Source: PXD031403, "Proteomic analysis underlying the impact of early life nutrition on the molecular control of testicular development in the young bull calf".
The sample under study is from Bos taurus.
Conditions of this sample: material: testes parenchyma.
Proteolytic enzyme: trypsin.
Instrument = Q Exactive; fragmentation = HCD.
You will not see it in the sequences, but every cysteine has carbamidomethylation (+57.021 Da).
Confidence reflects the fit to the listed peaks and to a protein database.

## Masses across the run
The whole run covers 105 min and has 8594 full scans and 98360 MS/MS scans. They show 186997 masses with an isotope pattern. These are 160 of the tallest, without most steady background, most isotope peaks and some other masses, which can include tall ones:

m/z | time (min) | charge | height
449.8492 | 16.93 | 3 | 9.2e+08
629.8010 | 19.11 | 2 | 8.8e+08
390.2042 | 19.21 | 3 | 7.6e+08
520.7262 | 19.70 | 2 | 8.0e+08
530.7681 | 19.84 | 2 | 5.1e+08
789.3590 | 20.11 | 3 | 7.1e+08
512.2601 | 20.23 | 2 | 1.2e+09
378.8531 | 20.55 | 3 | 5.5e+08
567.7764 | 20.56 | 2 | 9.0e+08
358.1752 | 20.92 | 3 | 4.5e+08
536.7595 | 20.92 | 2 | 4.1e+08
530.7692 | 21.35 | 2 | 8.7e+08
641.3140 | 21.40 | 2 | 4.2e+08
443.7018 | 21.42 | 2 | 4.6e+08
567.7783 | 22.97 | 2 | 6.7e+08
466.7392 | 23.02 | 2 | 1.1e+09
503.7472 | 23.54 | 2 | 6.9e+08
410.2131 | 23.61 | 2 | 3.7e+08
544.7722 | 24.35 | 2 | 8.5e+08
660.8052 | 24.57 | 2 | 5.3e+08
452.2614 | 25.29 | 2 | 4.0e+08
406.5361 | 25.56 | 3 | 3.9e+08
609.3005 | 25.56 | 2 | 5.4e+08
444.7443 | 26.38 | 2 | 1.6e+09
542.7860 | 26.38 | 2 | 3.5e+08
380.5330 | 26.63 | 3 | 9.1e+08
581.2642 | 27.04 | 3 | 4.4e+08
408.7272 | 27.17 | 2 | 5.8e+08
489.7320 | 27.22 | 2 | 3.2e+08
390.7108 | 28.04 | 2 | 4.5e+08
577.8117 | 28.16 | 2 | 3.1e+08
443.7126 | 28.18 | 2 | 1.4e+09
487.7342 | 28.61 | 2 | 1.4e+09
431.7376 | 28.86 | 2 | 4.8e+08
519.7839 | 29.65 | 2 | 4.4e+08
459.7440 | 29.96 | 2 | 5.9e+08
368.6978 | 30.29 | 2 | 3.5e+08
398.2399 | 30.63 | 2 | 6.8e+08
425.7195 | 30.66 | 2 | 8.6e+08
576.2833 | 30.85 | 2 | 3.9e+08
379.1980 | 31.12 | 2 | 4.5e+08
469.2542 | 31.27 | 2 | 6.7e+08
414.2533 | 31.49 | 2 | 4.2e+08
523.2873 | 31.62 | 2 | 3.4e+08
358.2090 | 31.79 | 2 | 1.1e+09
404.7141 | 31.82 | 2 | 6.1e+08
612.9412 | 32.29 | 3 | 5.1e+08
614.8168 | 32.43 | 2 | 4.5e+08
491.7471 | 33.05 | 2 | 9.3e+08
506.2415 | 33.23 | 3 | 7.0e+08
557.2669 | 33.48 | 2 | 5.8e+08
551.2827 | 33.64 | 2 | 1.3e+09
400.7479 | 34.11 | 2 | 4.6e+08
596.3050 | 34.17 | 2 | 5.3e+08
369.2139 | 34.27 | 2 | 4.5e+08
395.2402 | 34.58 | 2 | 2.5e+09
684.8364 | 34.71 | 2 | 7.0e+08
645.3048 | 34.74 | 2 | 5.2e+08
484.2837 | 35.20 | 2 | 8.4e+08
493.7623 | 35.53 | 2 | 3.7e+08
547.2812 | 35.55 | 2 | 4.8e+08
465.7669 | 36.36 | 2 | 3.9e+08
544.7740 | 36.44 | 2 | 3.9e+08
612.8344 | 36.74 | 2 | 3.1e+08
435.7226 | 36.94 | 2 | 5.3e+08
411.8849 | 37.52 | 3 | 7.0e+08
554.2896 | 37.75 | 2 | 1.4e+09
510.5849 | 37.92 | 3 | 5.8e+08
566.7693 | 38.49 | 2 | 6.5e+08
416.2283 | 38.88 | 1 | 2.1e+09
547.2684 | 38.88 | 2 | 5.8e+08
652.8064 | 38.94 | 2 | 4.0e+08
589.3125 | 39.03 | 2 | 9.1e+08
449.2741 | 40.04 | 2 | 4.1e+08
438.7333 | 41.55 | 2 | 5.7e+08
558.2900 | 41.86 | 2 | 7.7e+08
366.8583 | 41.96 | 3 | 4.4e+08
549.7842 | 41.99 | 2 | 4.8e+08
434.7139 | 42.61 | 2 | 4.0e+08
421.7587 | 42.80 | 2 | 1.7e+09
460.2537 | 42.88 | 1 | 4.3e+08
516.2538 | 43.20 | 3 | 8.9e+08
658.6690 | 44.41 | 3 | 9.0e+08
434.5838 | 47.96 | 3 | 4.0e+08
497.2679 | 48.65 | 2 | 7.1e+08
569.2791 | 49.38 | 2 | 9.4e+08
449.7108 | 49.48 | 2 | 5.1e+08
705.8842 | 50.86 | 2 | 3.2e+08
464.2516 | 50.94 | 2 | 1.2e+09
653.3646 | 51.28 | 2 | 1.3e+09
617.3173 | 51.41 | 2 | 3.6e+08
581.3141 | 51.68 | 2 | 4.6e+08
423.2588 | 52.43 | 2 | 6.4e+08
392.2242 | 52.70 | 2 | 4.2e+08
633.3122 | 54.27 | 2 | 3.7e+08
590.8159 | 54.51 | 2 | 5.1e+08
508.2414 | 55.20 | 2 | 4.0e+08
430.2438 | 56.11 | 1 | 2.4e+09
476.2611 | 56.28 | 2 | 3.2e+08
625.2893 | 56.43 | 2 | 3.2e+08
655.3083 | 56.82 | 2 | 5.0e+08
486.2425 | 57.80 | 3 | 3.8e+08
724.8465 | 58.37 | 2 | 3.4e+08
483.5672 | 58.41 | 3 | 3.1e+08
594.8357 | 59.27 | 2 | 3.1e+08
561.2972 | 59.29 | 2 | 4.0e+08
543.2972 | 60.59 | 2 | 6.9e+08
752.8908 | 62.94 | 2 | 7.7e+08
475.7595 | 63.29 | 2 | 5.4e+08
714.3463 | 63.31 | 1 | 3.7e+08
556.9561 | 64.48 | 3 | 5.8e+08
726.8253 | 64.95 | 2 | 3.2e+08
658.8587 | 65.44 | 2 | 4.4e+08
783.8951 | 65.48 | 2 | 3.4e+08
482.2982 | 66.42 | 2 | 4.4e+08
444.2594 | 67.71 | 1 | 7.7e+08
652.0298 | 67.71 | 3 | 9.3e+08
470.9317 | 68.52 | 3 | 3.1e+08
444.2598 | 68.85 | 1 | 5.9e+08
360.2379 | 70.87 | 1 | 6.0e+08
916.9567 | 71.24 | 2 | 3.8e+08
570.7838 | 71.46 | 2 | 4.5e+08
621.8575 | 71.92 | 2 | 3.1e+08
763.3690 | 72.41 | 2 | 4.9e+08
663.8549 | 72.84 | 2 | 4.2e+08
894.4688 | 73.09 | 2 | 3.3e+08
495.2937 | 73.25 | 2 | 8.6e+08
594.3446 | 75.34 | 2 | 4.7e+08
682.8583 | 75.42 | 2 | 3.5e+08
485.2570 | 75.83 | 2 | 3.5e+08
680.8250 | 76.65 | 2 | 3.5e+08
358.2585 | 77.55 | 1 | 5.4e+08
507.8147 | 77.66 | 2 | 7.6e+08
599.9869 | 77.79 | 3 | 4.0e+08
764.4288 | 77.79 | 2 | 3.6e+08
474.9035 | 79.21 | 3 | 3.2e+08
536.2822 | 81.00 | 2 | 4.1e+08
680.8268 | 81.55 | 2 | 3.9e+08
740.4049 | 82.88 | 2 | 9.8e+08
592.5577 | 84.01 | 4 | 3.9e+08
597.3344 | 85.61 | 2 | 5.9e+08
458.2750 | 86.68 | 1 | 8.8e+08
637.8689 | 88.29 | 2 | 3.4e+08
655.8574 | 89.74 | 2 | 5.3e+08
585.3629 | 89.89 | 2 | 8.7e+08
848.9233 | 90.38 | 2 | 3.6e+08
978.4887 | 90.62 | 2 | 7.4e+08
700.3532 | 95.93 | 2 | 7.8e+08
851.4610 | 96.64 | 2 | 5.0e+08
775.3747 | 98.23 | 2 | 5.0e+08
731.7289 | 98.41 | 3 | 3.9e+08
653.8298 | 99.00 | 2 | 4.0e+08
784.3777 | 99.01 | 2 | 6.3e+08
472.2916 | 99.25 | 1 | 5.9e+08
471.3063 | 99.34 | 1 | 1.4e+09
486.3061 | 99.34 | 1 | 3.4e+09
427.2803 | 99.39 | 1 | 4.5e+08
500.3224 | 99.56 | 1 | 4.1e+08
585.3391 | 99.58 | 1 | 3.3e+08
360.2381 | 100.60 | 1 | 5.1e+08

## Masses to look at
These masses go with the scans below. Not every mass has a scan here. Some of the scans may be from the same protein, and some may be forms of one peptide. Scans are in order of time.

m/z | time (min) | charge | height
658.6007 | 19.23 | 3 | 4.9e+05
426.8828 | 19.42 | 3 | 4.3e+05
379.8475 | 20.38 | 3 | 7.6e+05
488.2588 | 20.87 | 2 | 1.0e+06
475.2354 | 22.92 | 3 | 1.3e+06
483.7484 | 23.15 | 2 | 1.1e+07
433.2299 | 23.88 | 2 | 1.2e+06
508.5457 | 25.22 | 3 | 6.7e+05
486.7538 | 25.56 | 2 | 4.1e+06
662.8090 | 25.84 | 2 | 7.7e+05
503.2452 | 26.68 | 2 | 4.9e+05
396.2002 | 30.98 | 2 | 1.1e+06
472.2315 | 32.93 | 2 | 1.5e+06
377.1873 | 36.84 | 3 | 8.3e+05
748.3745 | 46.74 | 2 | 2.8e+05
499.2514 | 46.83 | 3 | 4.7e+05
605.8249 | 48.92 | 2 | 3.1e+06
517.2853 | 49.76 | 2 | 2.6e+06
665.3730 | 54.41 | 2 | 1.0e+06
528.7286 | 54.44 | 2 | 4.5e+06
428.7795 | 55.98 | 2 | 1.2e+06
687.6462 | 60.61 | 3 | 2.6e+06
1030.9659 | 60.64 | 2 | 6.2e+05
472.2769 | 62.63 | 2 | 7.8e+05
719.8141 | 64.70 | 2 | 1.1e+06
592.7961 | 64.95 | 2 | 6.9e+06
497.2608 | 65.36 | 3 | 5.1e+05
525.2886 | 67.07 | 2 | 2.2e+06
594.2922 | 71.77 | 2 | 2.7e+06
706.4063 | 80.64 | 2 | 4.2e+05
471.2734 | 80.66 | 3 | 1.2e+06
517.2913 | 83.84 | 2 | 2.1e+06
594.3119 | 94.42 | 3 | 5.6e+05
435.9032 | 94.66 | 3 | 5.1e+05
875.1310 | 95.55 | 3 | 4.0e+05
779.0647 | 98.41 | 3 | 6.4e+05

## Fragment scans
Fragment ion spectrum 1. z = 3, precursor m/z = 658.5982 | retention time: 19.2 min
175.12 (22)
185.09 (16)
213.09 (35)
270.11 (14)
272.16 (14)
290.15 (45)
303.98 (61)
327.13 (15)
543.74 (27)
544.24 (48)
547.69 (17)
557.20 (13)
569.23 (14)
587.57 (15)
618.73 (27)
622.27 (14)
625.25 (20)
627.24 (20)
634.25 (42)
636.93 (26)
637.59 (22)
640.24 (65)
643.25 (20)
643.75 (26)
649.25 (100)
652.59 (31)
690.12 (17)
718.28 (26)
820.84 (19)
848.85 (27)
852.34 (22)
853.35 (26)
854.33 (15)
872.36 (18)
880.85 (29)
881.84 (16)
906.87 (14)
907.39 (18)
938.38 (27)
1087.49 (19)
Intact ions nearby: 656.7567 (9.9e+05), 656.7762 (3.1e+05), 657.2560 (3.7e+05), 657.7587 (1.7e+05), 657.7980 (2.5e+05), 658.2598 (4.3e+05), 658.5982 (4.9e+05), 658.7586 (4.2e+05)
Peptide call: unassigned

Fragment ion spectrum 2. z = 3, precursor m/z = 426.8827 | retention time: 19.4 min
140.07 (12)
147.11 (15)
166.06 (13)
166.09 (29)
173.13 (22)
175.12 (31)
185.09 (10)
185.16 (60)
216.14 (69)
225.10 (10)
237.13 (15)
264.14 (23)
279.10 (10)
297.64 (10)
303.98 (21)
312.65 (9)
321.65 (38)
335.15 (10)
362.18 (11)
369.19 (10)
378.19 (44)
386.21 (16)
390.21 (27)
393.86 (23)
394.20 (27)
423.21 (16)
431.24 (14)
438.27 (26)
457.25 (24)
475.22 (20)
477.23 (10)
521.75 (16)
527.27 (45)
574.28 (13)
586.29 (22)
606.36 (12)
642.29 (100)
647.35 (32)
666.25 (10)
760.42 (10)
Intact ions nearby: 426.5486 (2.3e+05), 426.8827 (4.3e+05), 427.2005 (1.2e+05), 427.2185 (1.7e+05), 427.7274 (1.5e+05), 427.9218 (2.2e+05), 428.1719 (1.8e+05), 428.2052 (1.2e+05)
Peptide call: VHAFTHEAPNR
Conf.: near certain, 99%
Also possible: none
Source protein: tRNA (34-2'-O)-methyltransferase regulator WDR6 (WDR6, A7Z052)
Explained peaks: 175.12: y1, 237.13: b2, 362.18: y6^2+, 369.19: y3-17, 386.21: y3, 393.86: y10^3+, 457.25: y4, 477.23: y8-18^2+, 521.75: y9^2+, 586.29: y5

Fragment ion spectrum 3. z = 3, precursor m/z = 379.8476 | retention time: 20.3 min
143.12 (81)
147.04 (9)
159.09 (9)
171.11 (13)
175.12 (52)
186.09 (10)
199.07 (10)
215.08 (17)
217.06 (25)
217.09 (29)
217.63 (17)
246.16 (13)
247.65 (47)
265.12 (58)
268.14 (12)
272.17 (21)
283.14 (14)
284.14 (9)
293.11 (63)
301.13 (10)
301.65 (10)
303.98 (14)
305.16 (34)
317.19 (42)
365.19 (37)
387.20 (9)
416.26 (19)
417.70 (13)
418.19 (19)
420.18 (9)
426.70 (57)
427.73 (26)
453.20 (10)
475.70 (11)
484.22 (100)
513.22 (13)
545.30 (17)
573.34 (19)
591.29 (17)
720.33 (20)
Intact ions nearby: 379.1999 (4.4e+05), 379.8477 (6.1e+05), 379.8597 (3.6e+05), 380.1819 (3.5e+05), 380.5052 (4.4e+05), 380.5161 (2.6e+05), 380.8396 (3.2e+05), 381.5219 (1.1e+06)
Peptide call: GLDQDDYRR
Conf.: near certain, 99%
Also possible: none
Source protein: Tight junction protein 2 (TJP2, A0A3Q1NJS7)
Explained peaks: 143.12: a2, 171.11: b2, 175.12: y1, 247.65: y3^2+, 305.16: y4^2+, 417.70: y6-18^2+, 418.19: y6-17^2+, 426.70: y6^2+, 475.70: y7-17^2+, 484.22: y7^2+

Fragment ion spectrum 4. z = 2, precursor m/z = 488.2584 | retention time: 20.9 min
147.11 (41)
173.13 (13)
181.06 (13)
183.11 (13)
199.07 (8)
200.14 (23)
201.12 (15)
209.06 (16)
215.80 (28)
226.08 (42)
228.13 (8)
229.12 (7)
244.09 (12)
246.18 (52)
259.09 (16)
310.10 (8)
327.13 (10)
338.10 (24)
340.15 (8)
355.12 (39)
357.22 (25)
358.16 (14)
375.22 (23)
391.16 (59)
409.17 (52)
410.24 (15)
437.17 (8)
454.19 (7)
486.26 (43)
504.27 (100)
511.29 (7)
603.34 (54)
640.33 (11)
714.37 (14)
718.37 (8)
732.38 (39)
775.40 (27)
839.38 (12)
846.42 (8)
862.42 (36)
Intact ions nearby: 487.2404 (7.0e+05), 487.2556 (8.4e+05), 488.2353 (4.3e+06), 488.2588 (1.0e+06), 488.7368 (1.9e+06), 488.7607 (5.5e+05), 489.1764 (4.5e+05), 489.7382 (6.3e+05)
Peptide call: LSGSQLQDK
Conf.: very likely, 90%
Also possible: LSGSQQLDK (long shot, 5%)
Two adjacent residues could be the other way round.
Source protein: Ribosomal RNA processing 1 (RRP1, Q148H9)
Explained peaks (top candidate): 147.11: y1, 173.13: a2, 183.11: b2-18, 201.12: b2, 486.26: y4-17, 718.37: y6, 775.40: y7, 862.42: y8

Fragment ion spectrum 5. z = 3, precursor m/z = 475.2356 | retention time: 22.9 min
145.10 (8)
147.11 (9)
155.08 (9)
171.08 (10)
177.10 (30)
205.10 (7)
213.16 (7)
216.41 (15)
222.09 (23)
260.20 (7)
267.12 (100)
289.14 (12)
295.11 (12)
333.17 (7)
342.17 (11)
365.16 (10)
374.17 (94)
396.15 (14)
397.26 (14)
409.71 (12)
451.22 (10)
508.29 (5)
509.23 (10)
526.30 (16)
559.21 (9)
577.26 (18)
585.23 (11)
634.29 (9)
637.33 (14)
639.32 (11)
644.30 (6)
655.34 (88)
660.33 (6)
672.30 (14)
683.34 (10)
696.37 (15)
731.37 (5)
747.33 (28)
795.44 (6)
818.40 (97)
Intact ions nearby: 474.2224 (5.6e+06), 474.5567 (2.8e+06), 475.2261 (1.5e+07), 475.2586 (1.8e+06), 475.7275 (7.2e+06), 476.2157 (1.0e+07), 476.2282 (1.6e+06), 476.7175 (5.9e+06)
Peptide call: HVEAQQAEENIR
Conf.: toss-up, 60%
Also possible: something unlisted (toss-up, 40%)
Source protein: Solute carrier family 12 member 7 (SLC12A7, A0AAA9SNA1), if the peptide is right
Explained peaks: 374.17: b7-17^2+, 660.33: y5, 731.37: y6, 747.33: b7-17

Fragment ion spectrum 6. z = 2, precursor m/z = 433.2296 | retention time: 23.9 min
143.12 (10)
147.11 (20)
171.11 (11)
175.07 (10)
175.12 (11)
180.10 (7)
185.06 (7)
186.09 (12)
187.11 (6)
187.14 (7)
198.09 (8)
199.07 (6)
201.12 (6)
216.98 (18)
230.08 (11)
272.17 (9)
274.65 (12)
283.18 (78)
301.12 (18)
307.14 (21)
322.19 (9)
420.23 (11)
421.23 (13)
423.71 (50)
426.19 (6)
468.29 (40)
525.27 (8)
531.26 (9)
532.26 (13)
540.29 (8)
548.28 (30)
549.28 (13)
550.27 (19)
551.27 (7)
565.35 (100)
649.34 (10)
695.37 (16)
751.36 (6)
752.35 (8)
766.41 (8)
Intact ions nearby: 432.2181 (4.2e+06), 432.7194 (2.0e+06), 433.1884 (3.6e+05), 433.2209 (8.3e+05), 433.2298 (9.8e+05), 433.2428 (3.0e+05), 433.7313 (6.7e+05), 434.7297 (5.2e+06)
Peptide call: AGGDPPVPR
Conf.: near certain, 99%
Also possible: none
Source protein: Ribosomal RNA processing 1 (RRP1, Q148H9)
Explained peaks: 175.12: y1, 186.09: b3, 230.08: int(GGD), 272.17: y2, 283.18: y5^2+, 301.12: b4, 468.29: y4, 565.35: y5

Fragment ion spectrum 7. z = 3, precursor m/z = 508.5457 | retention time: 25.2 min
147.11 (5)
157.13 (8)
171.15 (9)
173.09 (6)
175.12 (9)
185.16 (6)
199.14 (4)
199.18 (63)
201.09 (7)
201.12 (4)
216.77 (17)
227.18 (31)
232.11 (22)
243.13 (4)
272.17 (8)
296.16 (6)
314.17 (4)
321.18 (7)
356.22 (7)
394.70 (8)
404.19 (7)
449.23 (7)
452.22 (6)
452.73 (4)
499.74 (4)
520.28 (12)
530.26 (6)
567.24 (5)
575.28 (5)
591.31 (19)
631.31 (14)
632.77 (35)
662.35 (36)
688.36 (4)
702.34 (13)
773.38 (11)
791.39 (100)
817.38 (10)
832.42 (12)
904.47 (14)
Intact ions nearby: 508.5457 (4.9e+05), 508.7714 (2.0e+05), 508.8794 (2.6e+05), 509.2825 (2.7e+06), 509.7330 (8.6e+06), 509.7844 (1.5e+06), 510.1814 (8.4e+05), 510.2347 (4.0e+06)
Peptide call: CVMDDDNEVRDR
Conf.: very likely, 90%
Also possible: none
Source protein: Coatomer subunit gamma-1 (COPG1, P53620)
Explained peaks: 175.12: y1, 232.11: a2, 394.70: y6^2+, 452.22: y7^2+, 567.24: y9^2+, 632.77: y10^2+

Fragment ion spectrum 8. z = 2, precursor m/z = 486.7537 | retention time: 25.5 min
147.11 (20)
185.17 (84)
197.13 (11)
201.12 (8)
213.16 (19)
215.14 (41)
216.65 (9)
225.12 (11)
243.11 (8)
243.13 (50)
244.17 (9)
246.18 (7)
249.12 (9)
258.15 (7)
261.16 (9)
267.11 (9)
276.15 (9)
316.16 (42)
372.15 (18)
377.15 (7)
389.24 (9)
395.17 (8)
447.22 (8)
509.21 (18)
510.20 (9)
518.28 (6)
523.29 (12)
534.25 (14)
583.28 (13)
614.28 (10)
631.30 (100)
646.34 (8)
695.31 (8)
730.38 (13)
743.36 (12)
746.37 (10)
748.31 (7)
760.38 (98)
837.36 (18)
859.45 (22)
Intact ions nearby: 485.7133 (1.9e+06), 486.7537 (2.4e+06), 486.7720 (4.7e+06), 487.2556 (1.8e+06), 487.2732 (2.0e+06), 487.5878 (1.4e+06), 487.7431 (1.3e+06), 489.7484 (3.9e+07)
Peptide call: ELVPSGENK
Conf.: near certain, 99%
Also possible: none
Source protein: glutaminase (GLS, A0A3Q1NBH6)
Explained peaks: 147.11: y1, 185.17: int(LV-28), 197.13: int(VP), 213.16: int(LV), 215.14: a2, 225.12: b2-18, 243.13: b2, 261.16: y2, 316.16: y6^2+, 447.22: y4, 534.25: y5, 614.28: y6-17, 631.30: y6, 730.38: y7

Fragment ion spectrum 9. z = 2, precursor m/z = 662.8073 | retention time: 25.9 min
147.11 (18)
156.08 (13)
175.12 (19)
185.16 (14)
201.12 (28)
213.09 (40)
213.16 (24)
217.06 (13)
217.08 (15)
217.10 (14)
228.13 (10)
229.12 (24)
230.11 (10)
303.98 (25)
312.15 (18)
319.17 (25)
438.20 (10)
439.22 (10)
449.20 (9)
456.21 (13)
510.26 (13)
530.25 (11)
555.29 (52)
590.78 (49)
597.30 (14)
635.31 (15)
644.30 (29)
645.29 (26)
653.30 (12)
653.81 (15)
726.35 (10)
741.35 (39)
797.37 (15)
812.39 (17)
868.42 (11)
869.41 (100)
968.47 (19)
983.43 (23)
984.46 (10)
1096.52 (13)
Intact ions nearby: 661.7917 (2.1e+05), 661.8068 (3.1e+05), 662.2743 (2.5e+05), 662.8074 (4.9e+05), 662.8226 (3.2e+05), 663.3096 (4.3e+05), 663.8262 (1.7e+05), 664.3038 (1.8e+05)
Peptide call: GSPDVGAGEPGPER
Conf.: near certain, 99%
Also possible: none
Source protein: Dpy-19 like C-mannosyltransferase 1 (DPY19L1, F1N3H6)
Explained peaks: 175.12: y1, 228.13: int(VGA), 312.15: int(PDV), 438.20: b5-18, 456.21: b5, 555.29: y5, 590.78: y12^2+, 653.81: parent-18^2+, 741.35: y7, 812.39: y8, 869.41: y9, 968.47: y10

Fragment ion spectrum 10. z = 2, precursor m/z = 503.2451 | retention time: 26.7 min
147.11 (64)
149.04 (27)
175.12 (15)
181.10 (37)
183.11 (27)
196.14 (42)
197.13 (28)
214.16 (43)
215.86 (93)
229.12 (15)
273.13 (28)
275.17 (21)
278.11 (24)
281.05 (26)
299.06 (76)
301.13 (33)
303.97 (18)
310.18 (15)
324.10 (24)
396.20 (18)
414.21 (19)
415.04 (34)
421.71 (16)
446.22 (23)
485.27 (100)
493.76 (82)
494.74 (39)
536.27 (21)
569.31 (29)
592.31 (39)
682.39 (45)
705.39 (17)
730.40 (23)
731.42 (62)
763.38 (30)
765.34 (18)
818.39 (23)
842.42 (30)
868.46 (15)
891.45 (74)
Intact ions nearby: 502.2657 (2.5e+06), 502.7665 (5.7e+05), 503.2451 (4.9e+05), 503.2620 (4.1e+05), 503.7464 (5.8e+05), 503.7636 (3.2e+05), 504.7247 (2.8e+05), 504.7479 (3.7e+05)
Peptide call: YCLGHVEK
Conf.: very likely, 90%
Also possible: none
Source protein: Phosphomannomutase 2 (PMM2, Q3SZJ9)
Explained peaks: 147.11: y1, 324.10: b2, 421.71: y7^2+, 569.31: y5, 682.39: y6, 842.42: y7

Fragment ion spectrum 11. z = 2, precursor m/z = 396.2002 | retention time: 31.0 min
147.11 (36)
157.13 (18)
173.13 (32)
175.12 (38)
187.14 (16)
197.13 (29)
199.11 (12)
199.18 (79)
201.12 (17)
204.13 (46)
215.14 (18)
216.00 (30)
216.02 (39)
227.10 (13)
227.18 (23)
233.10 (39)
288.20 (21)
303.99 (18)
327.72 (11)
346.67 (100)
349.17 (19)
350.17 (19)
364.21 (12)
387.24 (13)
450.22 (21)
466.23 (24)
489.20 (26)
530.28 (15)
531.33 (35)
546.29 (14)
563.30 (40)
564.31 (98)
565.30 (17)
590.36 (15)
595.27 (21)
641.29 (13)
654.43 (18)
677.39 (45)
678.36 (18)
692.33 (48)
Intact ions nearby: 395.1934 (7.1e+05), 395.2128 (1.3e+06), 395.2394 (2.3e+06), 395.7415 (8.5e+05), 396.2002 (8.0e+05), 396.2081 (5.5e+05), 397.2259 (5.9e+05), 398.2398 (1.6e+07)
Peptide call: VPEFDGK
Conf.: near certain, 99%
Also possible: none
Source protein: [Pyruvate dehydrogenase [acetyl-transferring]]-phosphatase 1, mitochondrial (PDP1, P35816)
Explained peaks: 147.11: y1, 197.13: b2, 204.13: y2, 346.67: y6^2+, 466.23: y4, 489.20: int(PEFD), 595.27: y5, 692.33: y6

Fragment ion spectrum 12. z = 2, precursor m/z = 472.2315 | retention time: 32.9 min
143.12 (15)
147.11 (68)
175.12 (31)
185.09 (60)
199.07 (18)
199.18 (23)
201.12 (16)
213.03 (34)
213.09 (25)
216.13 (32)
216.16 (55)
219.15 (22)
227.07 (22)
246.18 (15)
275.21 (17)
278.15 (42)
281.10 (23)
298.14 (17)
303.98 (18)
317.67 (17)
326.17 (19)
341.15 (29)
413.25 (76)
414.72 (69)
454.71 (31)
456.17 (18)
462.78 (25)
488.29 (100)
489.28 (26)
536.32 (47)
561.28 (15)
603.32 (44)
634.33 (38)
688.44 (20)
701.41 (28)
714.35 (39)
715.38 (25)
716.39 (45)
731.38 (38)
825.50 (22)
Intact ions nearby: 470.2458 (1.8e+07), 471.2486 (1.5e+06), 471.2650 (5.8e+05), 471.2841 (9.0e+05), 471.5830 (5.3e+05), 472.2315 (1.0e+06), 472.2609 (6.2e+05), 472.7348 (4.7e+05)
Peptide call: DPQDPIMK
Conf.: near certain, 99%
Also possible: none
Source protein: Delta-1-pyrroline-5-carboxylate dehydrogenase, mitochondrial (ALDH4A1, A7YWE4)
Explained peaks: 147.11: y1, 185.09: a2, 213.09: b2, 278.15: y2, 326.17: int(DPI), 341.15: b3, 414.72: y7^2+, 456.17: b4, 488.29: y4, 603.32: y5, 714.35: y6-17, 731.38: y6

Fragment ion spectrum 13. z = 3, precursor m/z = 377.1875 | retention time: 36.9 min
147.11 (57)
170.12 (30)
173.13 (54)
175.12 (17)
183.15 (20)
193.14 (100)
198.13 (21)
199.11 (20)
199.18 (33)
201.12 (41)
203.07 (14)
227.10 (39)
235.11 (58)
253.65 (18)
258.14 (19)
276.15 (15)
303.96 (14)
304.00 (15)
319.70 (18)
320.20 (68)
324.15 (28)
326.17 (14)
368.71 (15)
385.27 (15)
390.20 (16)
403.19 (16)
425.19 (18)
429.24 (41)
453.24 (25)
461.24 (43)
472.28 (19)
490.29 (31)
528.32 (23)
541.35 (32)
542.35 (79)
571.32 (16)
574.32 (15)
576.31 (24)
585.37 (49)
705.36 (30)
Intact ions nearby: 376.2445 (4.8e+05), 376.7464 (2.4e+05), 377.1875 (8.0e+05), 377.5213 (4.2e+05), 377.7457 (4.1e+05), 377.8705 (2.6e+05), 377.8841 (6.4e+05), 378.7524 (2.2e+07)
Peptide call: WHTMLANEK
Conf.: near certain, 99%
Also possible: none
Source protein: SPRY domain-containing protein 4 (SPRYD4, A0AAA9TJJ2)
Explained peaks: 147.11: y1, 258.14: y2-18, 276.15: y2, 324.15: b2, 390.20: y3, 425.19: b3, 461.24: y4, 574.32: y5, 705.36: y6

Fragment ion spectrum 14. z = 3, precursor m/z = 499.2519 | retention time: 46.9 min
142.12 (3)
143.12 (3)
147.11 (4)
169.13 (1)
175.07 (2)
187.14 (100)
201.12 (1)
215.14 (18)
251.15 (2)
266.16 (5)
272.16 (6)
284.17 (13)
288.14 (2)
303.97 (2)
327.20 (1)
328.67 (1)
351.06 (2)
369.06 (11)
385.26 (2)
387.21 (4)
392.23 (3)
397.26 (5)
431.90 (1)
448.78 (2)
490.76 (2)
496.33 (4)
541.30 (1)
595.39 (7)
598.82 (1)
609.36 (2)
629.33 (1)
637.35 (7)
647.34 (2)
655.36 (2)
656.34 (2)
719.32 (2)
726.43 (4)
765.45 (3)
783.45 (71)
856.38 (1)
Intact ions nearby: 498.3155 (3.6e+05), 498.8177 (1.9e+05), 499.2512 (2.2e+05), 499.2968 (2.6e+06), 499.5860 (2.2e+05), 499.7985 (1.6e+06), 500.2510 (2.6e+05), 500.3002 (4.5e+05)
Peptide call: DSPDIHQDLNTLK
Conf.: very likely, 90%
Also possible: none
Source protein: Mediator of RNA polymerase II transcription subunit 9 (MED9, Q2KHX9)
Explained peaks: 147.11: y1, 175.07: a2, 431.90: y11^3+, 541.30: y9^2+, 598.82: y10^2+, 647.34: y11^2+

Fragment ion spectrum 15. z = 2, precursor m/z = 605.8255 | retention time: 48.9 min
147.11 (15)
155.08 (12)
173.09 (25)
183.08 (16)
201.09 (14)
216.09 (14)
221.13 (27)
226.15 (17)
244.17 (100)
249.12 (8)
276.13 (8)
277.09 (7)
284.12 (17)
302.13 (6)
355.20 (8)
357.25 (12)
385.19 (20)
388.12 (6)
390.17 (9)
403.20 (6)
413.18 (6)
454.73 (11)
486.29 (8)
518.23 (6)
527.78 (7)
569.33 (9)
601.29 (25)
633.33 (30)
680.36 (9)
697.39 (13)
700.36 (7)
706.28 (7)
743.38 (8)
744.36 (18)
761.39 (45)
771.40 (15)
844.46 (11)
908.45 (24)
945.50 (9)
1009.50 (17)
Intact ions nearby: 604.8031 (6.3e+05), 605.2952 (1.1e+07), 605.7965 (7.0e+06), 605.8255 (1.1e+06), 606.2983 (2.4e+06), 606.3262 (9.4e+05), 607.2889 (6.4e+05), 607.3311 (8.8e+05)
Peptide call: GVPSVAVPEEAR
Conf.: very likely, 90%
Also possible: none
Source protein: Solute carrier family 12 member 7 (SLC12A7, A0AAA9SNA1)
Explained peaks: 226.15: a3, 527.78: y10^2+, 601.29: y5, 700.36: y6, 771.40: y7
Likely co-fragmented peptide: EATFQM(ox)ELPK, charge 2, m/z 605.29; its peaks: 147.11: y1, 201.09: b2, 244.17: y2, 302.13: b3, 357.25: y3, 486.29: y4, 633.33: y5, 761.39: y6, 908.45: y7, 1009.50: y8

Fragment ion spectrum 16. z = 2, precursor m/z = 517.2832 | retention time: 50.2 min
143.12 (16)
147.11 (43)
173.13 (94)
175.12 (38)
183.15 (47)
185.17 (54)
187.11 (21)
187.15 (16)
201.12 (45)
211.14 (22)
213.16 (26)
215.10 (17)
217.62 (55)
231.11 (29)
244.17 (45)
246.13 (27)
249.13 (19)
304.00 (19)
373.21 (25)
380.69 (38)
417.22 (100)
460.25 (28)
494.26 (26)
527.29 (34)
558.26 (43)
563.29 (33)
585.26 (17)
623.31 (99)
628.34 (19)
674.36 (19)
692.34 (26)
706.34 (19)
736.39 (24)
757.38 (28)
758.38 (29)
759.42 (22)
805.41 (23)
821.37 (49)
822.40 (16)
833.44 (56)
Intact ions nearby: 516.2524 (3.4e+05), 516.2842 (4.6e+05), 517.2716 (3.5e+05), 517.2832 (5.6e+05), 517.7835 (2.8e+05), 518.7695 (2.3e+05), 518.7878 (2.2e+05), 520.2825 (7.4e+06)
Peptide call: SLPIYSPEK
Conf.: near certain, 99%
Also possible: none
Source protein: Myosin IB (MYO1B, A0ABI0NT79)
Explained peaks: 147.11: y1, 173.13: a2, 201.12: b2, 373.21: y3, 417.22: y7^2+, 623.31: y5, 736.39: y6, 833.44: y7

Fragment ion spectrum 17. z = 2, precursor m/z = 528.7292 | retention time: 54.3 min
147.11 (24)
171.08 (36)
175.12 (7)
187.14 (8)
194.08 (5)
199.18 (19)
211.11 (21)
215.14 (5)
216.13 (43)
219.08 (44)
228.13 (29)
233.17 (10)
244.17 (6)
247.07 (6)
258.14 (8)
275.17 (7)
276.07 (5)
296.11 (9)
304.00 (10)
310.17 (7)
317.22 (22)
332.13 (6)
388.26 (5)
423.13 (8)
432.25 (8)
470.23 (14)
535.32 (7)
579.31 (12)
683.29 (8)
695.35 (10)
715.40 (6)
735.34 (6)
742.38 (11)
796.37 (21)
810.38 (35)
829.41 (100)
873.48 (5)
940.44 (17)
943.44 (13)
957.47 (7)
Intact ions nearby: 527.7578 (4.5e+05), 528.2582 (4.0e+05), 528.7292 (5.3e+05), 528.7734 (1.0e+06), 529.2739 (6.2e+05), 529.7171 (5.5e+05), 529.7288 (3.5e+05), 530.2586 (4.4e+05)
Peptide call: DMDCFLQK
Conf.: near certain, 99%
Also possible: none
Source protein: Phosphomannomutase 2 (PMM2, Q3SZJ9)
Explained peaks: 147.11: y1, 219.08: a2, 247.07: b2, 258.14: y2-17, 275.17: y2, 388.26: y3, 423.13: int(DCF), 535.32: y4, 695.35: y5, 810.38: y6

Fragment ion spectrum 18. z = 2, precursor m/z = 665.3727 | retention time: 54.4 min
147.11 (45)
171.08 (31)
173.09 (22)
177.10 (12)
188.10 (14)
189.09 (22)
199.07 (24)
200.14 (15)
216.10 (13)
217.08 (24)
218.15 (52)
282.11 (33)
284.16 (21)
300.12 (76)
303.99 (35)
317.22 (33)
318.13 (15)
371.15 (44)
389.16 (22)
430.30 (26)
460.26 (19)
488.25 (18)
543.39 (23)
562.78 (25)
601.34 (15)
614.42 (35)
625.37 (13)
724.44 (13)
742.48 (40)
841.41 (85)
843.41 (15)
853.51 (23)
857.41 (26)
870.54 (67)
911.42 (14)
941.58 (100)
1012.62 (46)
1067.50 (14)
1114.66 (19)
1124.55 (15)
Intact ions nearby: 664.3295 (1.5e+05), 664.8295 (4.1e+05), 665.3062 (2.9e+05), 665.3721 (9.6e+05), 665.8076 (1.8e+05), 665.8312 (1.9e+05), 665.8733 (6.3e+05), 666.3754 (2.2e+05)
Peptide call: DTTAAQQALLVAK
Conf.: near certain, 99%
Also possible: none
Source protein: Solute carrier family 12 member 7 (SLC12A7, A0AAA9SNA1)
Explained peaks: 147.11: y1, 173.09: int(TA), 189.09: a2, 199.07: b2-18, 200.14: y2-18, 217.08: b2, 218.15: y2, 300.12: b3-18, 317.22: y3, 318.13: b3, 371.15: b4-18, 389.16: b4, 430.30: y4, 543.39: y5, 614.42: y6, 742.48: y7, 853.51: y8-17, 870.54: y8, 941.58: y9, 1012.62: y10

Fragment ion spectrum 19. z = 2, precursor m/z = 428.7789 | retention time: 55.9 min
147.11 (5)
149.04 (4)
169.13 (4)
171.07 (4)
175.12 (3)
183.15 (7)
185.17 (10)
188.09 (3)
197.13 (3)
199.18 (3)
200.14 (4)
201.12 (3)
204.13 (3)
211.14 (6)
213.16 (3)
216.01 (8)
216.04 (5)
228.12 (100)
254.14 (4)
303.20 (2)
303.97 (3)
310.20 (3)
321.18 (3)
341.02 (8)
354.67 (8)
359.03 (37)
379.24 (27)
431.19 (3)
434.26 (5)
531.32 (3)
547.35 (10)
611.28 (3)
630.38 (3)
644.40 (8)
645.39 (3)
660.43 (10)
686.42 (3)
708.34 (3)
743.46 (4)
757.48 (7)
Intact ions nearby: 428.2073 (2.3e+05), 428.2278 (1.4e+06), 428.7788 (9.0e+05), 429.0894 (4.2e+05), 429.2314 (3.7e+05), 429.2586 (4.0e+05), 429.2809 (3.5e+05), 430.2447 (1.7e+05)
Peptide call: no peptide assigned

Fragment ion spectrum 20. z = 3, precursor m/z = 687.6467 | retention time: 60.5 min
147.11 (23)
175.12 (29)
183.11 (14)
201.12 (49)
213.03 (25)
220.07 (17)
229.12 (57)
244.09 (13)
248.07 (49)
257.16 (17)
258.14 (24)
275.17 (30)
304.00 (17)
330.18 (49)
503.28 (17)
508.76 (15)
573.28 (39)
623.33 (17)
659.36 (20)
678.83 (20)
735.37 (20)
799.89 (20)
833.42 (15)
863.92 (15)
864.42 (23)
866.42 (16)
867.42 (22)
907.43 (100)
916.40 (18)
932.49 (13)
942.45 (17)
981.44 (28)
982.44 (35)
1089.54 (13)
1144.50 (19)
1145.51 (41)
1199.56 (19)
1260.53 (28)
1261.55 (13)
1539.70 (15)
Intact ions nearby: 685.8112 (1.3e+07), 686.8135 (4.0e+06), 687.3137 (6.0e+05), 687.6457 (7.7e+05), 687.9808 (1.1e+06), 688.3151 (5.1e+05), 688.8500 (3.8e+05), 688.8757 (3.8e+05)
Peptide call: SCSQEERIEFYELDQK
Conf.: near certain, 99%
Also possible: none
Source protein: Phosphomannomutase 2 (PMM2, Q3SZJ9)
Explained peaks: 147.11: y1, 220.07: a2, 248.07: b2, 257.16: y2-18, 258.14: y2-17, 275.17: y2, 735.37: y11^2+, 799.89: y12^2+, 863.92: y13^2+, 864.42: y13^2+ iso1, 907.43: y14^2+, 942.45: y7

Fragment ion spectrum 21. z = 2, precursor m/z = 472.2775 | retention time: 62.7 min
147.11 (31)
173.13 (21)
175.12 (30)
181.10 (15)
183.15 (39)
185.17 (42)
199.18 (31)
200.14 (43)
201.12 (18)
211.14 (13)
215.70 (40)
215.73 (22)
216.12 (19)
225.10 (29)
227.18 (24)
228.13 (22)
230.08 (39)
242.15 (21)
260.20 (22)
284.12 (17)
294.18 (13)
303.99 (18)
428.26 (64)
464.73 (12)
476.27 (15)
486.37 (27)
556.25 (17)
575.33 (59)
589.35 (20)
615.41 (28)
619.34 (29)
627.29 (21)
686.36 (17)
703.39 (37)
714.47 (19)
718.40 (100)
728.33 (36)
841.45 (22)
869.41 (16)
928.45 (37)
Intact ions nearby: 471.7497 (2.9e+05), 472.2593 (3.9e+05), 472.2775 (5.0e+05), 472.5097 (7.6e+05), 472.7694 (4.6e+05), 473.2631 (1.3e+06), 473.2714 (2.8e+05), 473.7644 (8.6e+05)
Peptide call: DNVELILK
Conf.: very likely, 90%
Also possible: none
Source protein: GIT ArfGAP 2 (GIT2, E1BI41)
Explained peaks: 147.11: y1, 230.08: b2, 260.20: y2, 486.37: y4, 615.41: y5, 714.47: y6
Likely co-fragmented peptide: VISHPTLPISITAHEDR, charge 4, m/z 472.26; its peaks: 175.12: y1, 556.25: y4, 627.29: y5, 728.33: y6, 928.45: y8

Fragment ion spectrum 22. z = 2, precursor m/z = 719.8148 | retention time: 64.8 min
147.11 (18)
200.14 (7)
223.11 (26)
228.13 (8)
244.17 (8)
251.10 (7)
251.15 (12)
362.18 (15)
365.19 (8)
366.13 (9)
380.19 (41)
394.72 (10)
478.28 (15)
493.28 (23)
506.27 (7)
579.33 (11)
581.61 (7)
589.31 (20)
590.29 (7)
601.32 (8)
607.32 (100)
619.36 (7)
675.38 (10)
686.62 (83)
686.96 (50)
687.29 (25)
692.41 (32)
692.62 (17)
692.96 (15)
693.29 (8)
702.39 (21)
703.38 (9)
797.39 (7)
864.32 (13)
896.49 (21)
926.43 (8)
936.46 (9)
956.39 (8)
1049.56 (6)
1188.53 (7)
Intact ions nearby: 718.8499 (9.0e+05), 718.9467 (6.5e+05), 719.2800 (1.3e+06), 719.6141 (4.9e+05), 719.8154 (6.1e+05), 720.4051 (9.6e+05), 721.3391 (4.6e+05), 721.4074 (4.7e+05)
Peptide call: SYDFEFM(ox)QVEK
Conf.: likely, 75%
Also possible: something unlisted (long shot, 25%)
Source protein: Vacuolar protein sorting-associated protein 26A (VPS26A, Q0VD53), if the peptide is right
Explained peaks: 147.11: y1, 223.11: a2, 251.10: b2, 366.13: b3, 797.39: y6, 926.43: y7, 1188.53: y9

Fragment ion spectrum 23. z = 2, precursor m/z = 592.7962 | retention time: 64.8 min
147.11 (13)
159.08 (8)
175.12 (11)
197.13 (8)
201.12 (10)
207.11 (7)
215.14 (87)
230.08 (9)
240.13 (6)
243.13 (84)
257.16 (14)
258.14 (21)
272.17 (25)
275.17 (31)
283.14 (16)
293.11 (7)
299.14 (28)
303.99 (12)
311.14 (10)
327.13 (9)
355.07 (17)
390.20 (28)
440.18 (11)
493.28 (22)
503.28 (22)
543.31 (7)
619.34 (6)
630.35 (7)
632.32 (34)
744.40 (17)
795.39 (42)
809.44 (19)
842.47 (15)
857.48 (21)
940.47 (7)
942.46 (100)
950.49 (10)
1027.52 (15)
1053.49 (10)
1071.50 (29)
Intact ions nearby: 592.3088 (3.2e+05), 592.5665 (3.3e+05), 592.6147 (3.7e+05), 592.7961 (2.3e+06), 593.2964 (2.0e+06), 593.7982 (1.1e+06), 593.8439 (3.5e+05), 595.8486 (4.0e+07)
Compared with scan 20, the neutral mass is about 876.34 Da lighter. Shared peaks include scan 20's y1, y2 and y7.
Peptide call: IEFYELDQK
Conf.: near certain, 99%
Also possible: none
Source protein: Phosphomannomutase 2 (PMM2, Q3SZJ9)
Explained peaks: 147.11: y1, 215.14: a2, 243.13: b2, 257.16: y2-18, 258.14: y2-17, 275.17: y2, 283.14: int(FY-28), 293.11: int(YE), 311.14: int(FY), 390.20: b3, 440.18: int(EFY), 503.28: y4, 632.32: y5, 795.39: b6, 942.46: y7, 1053.49: y8-18, 1071.50: y8

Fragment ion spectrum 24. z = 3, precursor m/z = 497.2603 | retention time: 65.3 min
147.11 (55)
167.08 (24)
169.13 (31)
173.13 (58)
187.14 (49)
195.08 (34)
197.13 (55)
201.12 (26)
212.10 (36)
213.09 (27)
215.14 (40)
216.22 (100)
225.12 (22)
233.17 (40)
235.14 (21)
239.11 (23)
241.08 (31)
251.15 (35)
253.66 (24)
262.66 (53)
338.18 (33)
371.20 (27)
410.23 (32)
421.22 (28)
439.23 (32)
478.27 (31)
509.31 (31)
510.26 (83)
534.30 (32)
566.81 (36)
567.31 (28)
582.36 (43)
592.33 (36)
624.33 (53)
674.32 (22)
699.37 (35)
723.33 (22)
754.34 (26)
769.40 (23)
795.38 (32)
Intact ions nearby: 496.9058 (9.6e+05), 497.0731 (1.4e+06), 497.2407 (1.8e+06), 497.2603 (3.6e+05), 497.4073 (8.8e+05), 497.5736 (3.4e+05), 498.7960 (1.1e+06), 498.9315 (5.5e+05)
Peptide call: ELDLAEDRIM(ox)IR
Conf.: very likely, 90%
Also possible: none
Source protein: D-dopachrome decarboxylase (DDT, A5PK65)
Explained peaks: 215.14: a2, 225.12: b2-18, 410.23: y6^2+, 478.27: y8-64^2+, 510.26: y8^2+, 566.81: y9^2+, 592.33: y10-64^2+, 624.33: y10^2+

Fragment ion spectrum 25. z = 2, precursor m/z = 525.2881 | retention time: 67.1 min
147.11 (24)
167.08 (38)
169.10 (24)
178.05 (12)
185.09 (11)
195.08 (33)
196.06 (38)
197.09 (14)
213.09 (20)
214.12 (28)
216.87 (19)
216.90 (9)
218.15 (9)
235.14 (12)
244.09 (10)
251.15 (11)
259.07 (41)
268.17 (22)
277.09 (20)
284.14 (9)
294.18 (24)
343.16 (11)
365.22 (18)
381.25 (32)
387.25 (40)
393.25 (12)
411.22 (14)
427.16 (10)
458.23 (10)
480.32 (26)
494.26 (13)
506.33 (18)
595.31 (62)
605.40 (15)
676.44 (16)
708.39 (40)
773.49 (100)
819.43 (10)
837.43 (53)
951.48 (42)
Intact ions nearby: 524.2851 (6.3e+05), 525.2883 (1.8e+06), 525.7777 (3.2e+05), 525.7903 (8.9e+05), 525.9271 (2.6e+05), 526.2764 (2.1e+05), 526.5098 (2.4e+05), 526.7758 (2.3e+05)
Peptide call: EM(ox)PAVLVFK
Conf.: near certain, 99%
Also possible: none
Source protein: Protein disulfide-isomerase TMX3 (TMX3, A0AAF6DLF6)
Explained peaks: 147.11: y1, 213.09: b2-64, 259.07: b2-18, 268.17: int(PAV), 277.09: b2, 294.18: y2, 381.25: int(PAVL), 387.25: y7^2+, 393.25: y3, 427.16: b4-18, 480.32: int(PAVLV), 506.33: y4, 605.40: y5, 676.44: y6, 773.49: y7
Likely co-fragmented peptide: VNEAFETLK, charge 2, m/z 525.78; its peaks: 214.12: b2, 343.16: b3, 708.39: y6, 837.43: y7, 951.48: y8

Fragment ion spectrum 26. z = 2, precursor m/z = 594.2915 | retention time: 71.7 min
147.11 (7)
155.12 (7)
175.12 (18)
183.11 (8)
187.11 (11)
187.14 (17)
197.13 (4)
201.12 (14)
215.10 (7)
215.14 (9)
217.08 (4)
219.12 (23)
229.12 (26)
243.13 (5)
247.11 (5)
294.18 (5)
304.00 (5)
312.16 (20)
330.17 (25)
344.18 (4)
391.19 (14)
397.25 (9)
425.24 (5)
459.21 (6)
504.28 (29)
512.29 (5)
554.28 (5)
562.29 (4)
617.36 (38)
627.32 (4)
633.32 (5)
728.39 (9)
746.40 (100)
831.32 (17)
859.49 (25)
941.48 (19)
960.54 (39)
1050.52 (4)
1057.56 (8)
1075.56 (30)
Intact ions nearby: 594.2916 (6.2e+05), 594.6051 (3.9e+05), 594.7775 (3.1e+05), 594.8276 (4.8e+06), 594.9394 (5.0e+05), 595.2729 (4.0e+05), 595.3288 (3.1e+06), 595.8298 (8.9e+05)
Peptide call: M(ox)VSNLDFAFK
Conf.: very likely, 90%
Also possible: none
Source protein: Beta-hexosaminidase subunit alpha (HEXA, Q0V8R6)
Explained peaks: 147.11: y1, 183.11: b2-64, 219.12: a2, 247.11: b2, 294.18: y2, 512.29: y4, 627.32: y5, 941.48: y8
Likely co-fragmented peptide: IDTIEIITDR, charge 2, m/z 594.83; its peaks: 175.12: y1, 229.12: b2, 330.17: b3, 391.19: y3, 504.28: y4, 617.36: y5, 746.40: y6, 859.49: y7, 960.54: y8, 1075.56: y9

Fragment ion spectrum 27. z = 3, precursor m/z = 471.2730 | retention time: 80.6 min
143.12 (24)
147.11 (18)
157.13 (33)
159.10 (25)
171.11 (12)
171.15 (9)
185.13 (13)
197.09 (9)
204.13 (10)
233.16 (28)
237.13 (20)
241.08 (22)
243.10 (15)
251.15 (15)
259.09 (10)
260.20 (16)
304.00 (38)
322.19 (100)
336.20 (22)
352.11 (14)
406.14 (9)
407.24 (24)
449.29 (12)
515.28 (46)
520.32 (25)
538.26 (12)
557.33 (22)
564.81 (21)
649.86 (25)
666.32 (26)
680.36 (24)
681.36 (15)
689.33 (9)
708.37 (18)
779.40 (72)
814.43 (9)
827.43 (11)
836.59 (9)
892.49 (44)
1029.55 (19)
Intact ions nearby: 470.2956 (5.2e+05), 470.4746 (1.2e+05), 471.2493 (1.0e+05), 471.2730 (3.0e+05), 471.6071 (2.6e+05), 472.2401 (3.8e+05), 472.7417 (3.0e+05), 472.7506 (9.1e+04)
Peptide call: IAVVHILQTDFR
Conf.: near certain, 99%
Also possible: none
Source protein: SPRY domain-containing protein 4 (SPRYD4, A0AAA9TJJ2)
Explained peaks: 143.12: int(AV-28), 157.13: a2, 171.11: int(AV), 185.13: b2, 237.13: int(VH), 251.15: int(HI), 322.19: y2, 336.20: int(VVH), 407.24: int(AVVH), 449.29: int(VVHI), 515.28: y8^2+, 520.32: b5, 538.26: y4, 564.81: y9^2+, 649.86: y11^2+, 666.32: y5, 779.40: y6, 892.49: y7, 1029.55: y8

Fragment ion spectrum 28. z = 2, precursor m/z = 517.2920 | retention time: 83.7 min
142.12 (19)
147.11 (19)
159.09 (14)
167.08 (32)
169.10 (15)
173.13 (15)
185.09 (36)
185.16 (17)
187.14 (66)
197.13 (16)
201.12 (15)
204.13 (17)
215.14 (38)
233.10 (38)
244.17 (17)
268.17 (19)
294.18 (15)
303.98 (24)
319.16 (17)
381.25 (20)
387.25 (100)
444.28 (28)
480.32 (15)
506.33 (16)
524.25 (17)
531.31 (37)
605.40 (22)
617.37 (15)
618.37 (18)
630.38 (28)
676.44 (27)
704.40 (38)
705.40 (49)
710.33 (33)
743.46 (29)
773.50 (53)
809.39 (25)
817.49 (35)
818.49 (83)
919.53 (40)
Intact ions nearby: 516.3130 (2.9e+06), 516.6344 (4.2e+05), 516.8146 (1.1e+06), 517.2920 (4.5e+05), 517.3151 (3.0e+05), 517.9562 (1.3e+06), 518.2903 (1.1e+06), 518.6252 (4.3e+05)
Compared with scan 25, this peptide measures about 15.99 Da lighter. The peaks in common include scan 25's y1, y2, y4, y5, y6, y7 and y7^2+.
Peptide call: EMPAVLVFK
Conf.: near certain, 99%
Also possible: none
Source protein: Protein disulfide-isomerase TMX3 (TMX3, A0AAF6DLF6)
Explained peaks: 147.11: y1, 233.10: a2, 268.17: int(PAV), 294.18: y2, 381.25: int(PAVL), 387.25: y7^2+, 480.32: int(PAVLV), 506.33: y4, 605.40: y5, 676.44: y6, 773.50: y7
Likely co-fragmented peptide: HEVTGWVLVSPLSK, charge 3, m/z 517.96; its peaks: 444.28: y4, 524.25: b5, 531.31: y5, 630.38: y6, 710.33: b6, 743.46: y7, 809.39: b7

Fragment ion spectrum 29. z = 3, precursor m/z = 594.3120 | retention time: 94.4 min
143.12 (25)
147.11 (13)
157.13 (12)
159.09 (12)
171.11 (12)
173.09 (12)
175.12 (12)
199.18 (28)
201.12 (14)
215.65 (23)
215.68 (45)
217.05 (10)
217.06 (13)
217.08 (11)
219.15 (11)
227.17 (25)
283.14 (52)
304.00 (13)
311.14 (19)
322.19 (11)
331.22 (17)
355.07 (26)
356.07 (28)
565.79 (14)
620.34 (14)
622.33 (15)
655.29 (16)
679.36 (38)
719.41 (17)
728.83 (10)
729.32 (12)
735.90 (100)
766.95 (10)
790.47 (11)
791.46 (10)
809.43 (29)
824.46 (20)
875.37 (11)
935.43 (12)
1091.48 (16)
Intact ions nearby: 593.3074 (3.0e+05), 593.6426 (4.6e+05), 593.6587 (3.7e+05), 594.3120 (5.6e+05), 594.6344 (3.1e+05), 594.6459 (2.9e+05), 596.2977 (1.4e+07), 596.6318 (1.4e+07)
Peptide call: YFLNLVLVDEEDRR
Conf.: near certain, 99%
Also possible: none
Source protein: Vacuolar protein sorting-associated protein 26A (VPS26A, Q0VD53)
Explained peaks: 175.12: y1, 283.14: a2, 311.14: b2, 331.22: y2, 565.79: y9^2+, 622.33: y10^2+, 679.36: y11^2+, 735.90: y12^2+, 809.43: y13^2+

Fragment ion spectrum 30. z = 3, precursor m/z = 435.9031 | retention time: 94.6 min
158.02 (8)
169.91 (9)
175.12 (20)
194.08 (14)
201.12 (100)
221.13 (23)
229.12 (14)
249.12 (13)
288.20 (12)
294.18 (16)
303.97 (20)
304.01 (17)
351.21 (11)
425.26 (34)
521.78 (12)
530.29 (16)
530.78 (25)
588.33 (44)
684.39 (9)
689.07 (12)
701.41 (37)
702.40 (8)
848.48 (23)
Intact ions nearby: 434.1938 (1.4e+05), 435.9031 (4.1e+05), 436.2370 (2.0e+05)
Peptide call: DLQTFLYHLR
Conf.: near certain, 99%
Also possible: none
Source protein: Solute carrier family 12 member 7 (SLC12A7, A0AAA9SNA1)
Explained peaks: 175.12: y1, 201.12: a2, 221.13: int(TF-28), 229.12: b2, 249.12: int(TF), 288.20: y2, 351.21: y5^2+, 425.26: y3, 530.29: y8-18^2+, 530.78: y8-17^2+, 588.33: y4, 684.39: y5-17, 701.41: y5, 848.48: y6

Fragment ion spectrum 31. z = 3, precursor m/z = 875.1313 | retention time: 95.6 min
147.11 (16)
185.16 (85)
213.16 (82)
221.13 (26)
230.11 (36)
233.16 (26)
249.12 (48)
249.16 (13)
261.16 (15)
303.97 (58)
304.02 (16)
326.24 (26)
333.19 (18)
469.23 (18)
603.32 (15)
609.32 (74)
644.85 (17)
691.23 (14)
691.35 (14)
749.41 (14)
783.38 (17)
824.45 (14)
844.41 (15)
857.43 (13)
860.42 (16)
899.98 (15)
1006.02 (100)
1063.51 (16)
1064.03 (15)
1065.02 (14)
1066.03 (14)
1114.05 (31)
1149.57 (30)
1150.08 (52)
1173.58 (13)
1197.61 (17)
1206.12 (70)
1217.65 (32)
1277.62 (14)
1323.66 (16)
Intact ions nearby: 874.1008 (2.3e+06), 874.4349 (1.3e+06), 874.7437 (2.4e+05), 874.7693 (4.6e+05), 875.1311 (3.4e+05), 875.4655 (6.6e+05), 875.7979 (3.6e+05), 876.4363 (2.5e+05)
Peptide call: IVLATDPDADRLAVAELQENGVWK
Conf.: very likely, 90%
Also possible: none
Source protein: PGM2L1 protein (PGM2L1, A5PKH8)
Explained peaks: 147.11: y1, 185.16: a2, 213.16: b2, 326.24: b3, 333.19: y2, 603.32: y5, 860.42: y7, 899.98: y16^2+, 1006.02: y18^2+, 1063.51: y19^2+, 1114.05: y20^2+, 1149.57: y21^2+, 1150.08: y21^2+ iso1, 1173.58: y10, 1197.61: y22-17^2+, 1206.12: y22^2+

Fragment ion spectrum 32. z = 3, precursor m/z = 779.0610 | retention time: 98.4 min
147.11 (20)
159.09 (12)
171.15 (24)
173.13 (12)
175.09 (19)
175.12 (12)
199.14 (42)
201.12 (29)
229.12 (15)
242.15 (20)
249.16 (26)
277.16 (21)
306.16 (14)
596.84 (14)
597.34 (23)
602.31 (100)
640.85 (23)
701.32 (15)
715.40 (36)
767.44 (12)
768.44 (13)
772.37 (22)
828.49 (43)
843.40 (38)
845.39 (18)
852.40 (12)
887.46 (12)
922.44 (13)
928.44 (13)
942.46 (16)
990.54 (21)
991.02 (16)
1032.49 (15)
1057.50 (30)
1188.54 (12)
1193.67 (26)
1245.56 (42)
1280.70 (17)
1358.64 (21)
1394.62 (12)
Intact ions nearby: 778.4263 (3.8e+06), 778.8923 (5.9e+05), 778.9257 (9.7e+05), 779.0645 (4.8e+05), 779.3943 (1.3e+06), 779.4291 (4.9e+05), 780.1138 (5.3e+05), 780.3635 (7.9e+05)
Peptide call: IYEGSILEVDCDILIPAASEK
Conf.: very likely, 90%
Also possible: none
Source protein: Glutamate dehydrogenase 1, mitochondrial (GLUD1, P00366)
Explained peaks: 147.11: y1, 249.16: a2, 277.16: b2, 602.31: y6, 715.40: y7, 828.49: y8, 887.46: b8-18, 1394.62: b12

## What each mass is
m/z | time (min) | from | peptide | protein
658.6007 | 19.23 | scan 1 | unknown | -
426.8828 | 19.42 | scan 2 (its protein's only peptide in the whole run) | VHAFTHEAPNR | WDR6 (rests on one peptide)
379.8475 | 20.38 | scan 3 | GLDQDDYRR | TJP2
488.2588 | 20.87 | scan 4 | LSGSQLQDK | RRP1
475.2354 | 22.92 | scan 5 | HVEAQQAEENIR (uncertain) | SLC12A7, if the peptide is right
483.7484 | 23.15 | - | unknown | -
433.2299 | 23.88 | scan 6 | AGGDPPVPR | RRP1
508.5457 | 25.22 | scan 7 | CVMDDDNEVRDR | COPG1
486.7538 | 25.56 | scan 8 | ELVPSGENK | GLS
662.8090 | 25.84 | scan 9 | GSPDVGAGEPGPER | DPY19L1
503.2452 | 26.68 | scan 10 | YCLGHVEK | PMM2
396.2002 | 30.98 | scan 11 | VPEFDGK | PDP1
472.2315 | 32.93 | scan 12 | DPQDPIMK | ALDH4A1
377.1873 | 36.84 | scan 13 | WHTMLANEK | SPRYD4
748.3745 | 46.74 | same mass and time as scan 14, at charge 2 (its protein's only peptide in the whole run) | DSPDIHQDLNTLK | MED9 (rests on one peptide)
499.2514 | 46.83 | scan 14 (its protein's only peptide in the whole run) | DSPDIHQDLNTLK | MED9 (rests on one peptide)
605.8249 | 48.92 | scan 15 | GVPSVAVPEEAR | SLC12A7
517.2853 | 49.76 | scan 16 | SLPIYSPEK | MYO1B
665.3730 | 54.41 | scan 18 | DTTAAQQALLVAK | SLC12A7
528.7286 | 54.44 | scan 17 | DMDCFLQK | PMM2
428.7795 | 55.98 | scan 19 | unknown | -
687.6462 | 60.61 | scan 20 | SCSQEERIEFYELDQK | PMM2
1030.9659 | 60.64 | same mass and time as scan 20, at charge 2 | SCSQEERIEFYELDQK | PMM2
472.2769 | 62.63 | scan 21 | DNVELILK | GIT2
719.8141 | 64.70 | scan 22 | SYDFEFM(ox)QVEK (uncertain) | VPS26A, if the peptide is right
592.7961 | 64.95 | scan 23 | IEFYELDQK | PMM2
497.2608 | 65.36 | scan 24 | ELDLAEDRIM(ox)IR | DDT
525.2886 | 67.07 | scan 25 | EM(ox)PAVLVFK | TMX3
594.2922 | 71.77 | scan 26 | M(ox)VSNLDFAFK | HEXA
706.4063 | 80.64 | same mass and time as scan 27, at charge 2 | IAVVHILQTDFR | SPRYD4
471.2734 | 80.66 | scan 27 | IAVVHILQTDFR | SPRYD4
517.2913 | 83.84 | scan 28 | EMPAVLVFK | TMX3
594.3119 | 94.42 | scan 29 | YFLNLVLVDEEDRR | VPS26A
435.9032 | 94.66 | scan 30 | DLQTFLYHLR | SLC12A7
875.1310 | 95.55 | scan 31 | IVLATDPDADRLAVAELQENGVWK | PGM2L1
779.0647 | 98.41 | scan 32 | IYEGSILEVDCDILIPAASEK | GLUD1

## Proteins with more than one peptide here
- Scans 4 and 6: 2 peptides of Ribosomal RNA processing 1 (RRP1, Q148H9). These scans cover residues 360-368 and 394-402 of its 446 residues.
- Scans 10, 17, 20 and 23: 4 peptides of Phosphomannomutase 2 (PMM2, Q3SZJ9). These scans cover residues 27-34, 135-150 and 191-198 of its 246 residues.
- Scans 13 and 27: 2 peptides of SPRY domain-containing protein 4 (SPRYD4, A0AAA9TJJ2). These scans cover residues 131-139 and 170-181 of its 230 residues.
- Scans 15, 18 and 30: 3 peptides of Solute carrier family 12 member 7 (SLC12A7, A0AAA9SNA1). These scans cover residues 464-475, 887-899 and 964-973 of its 1158 residues. Scan 5 may belong here too.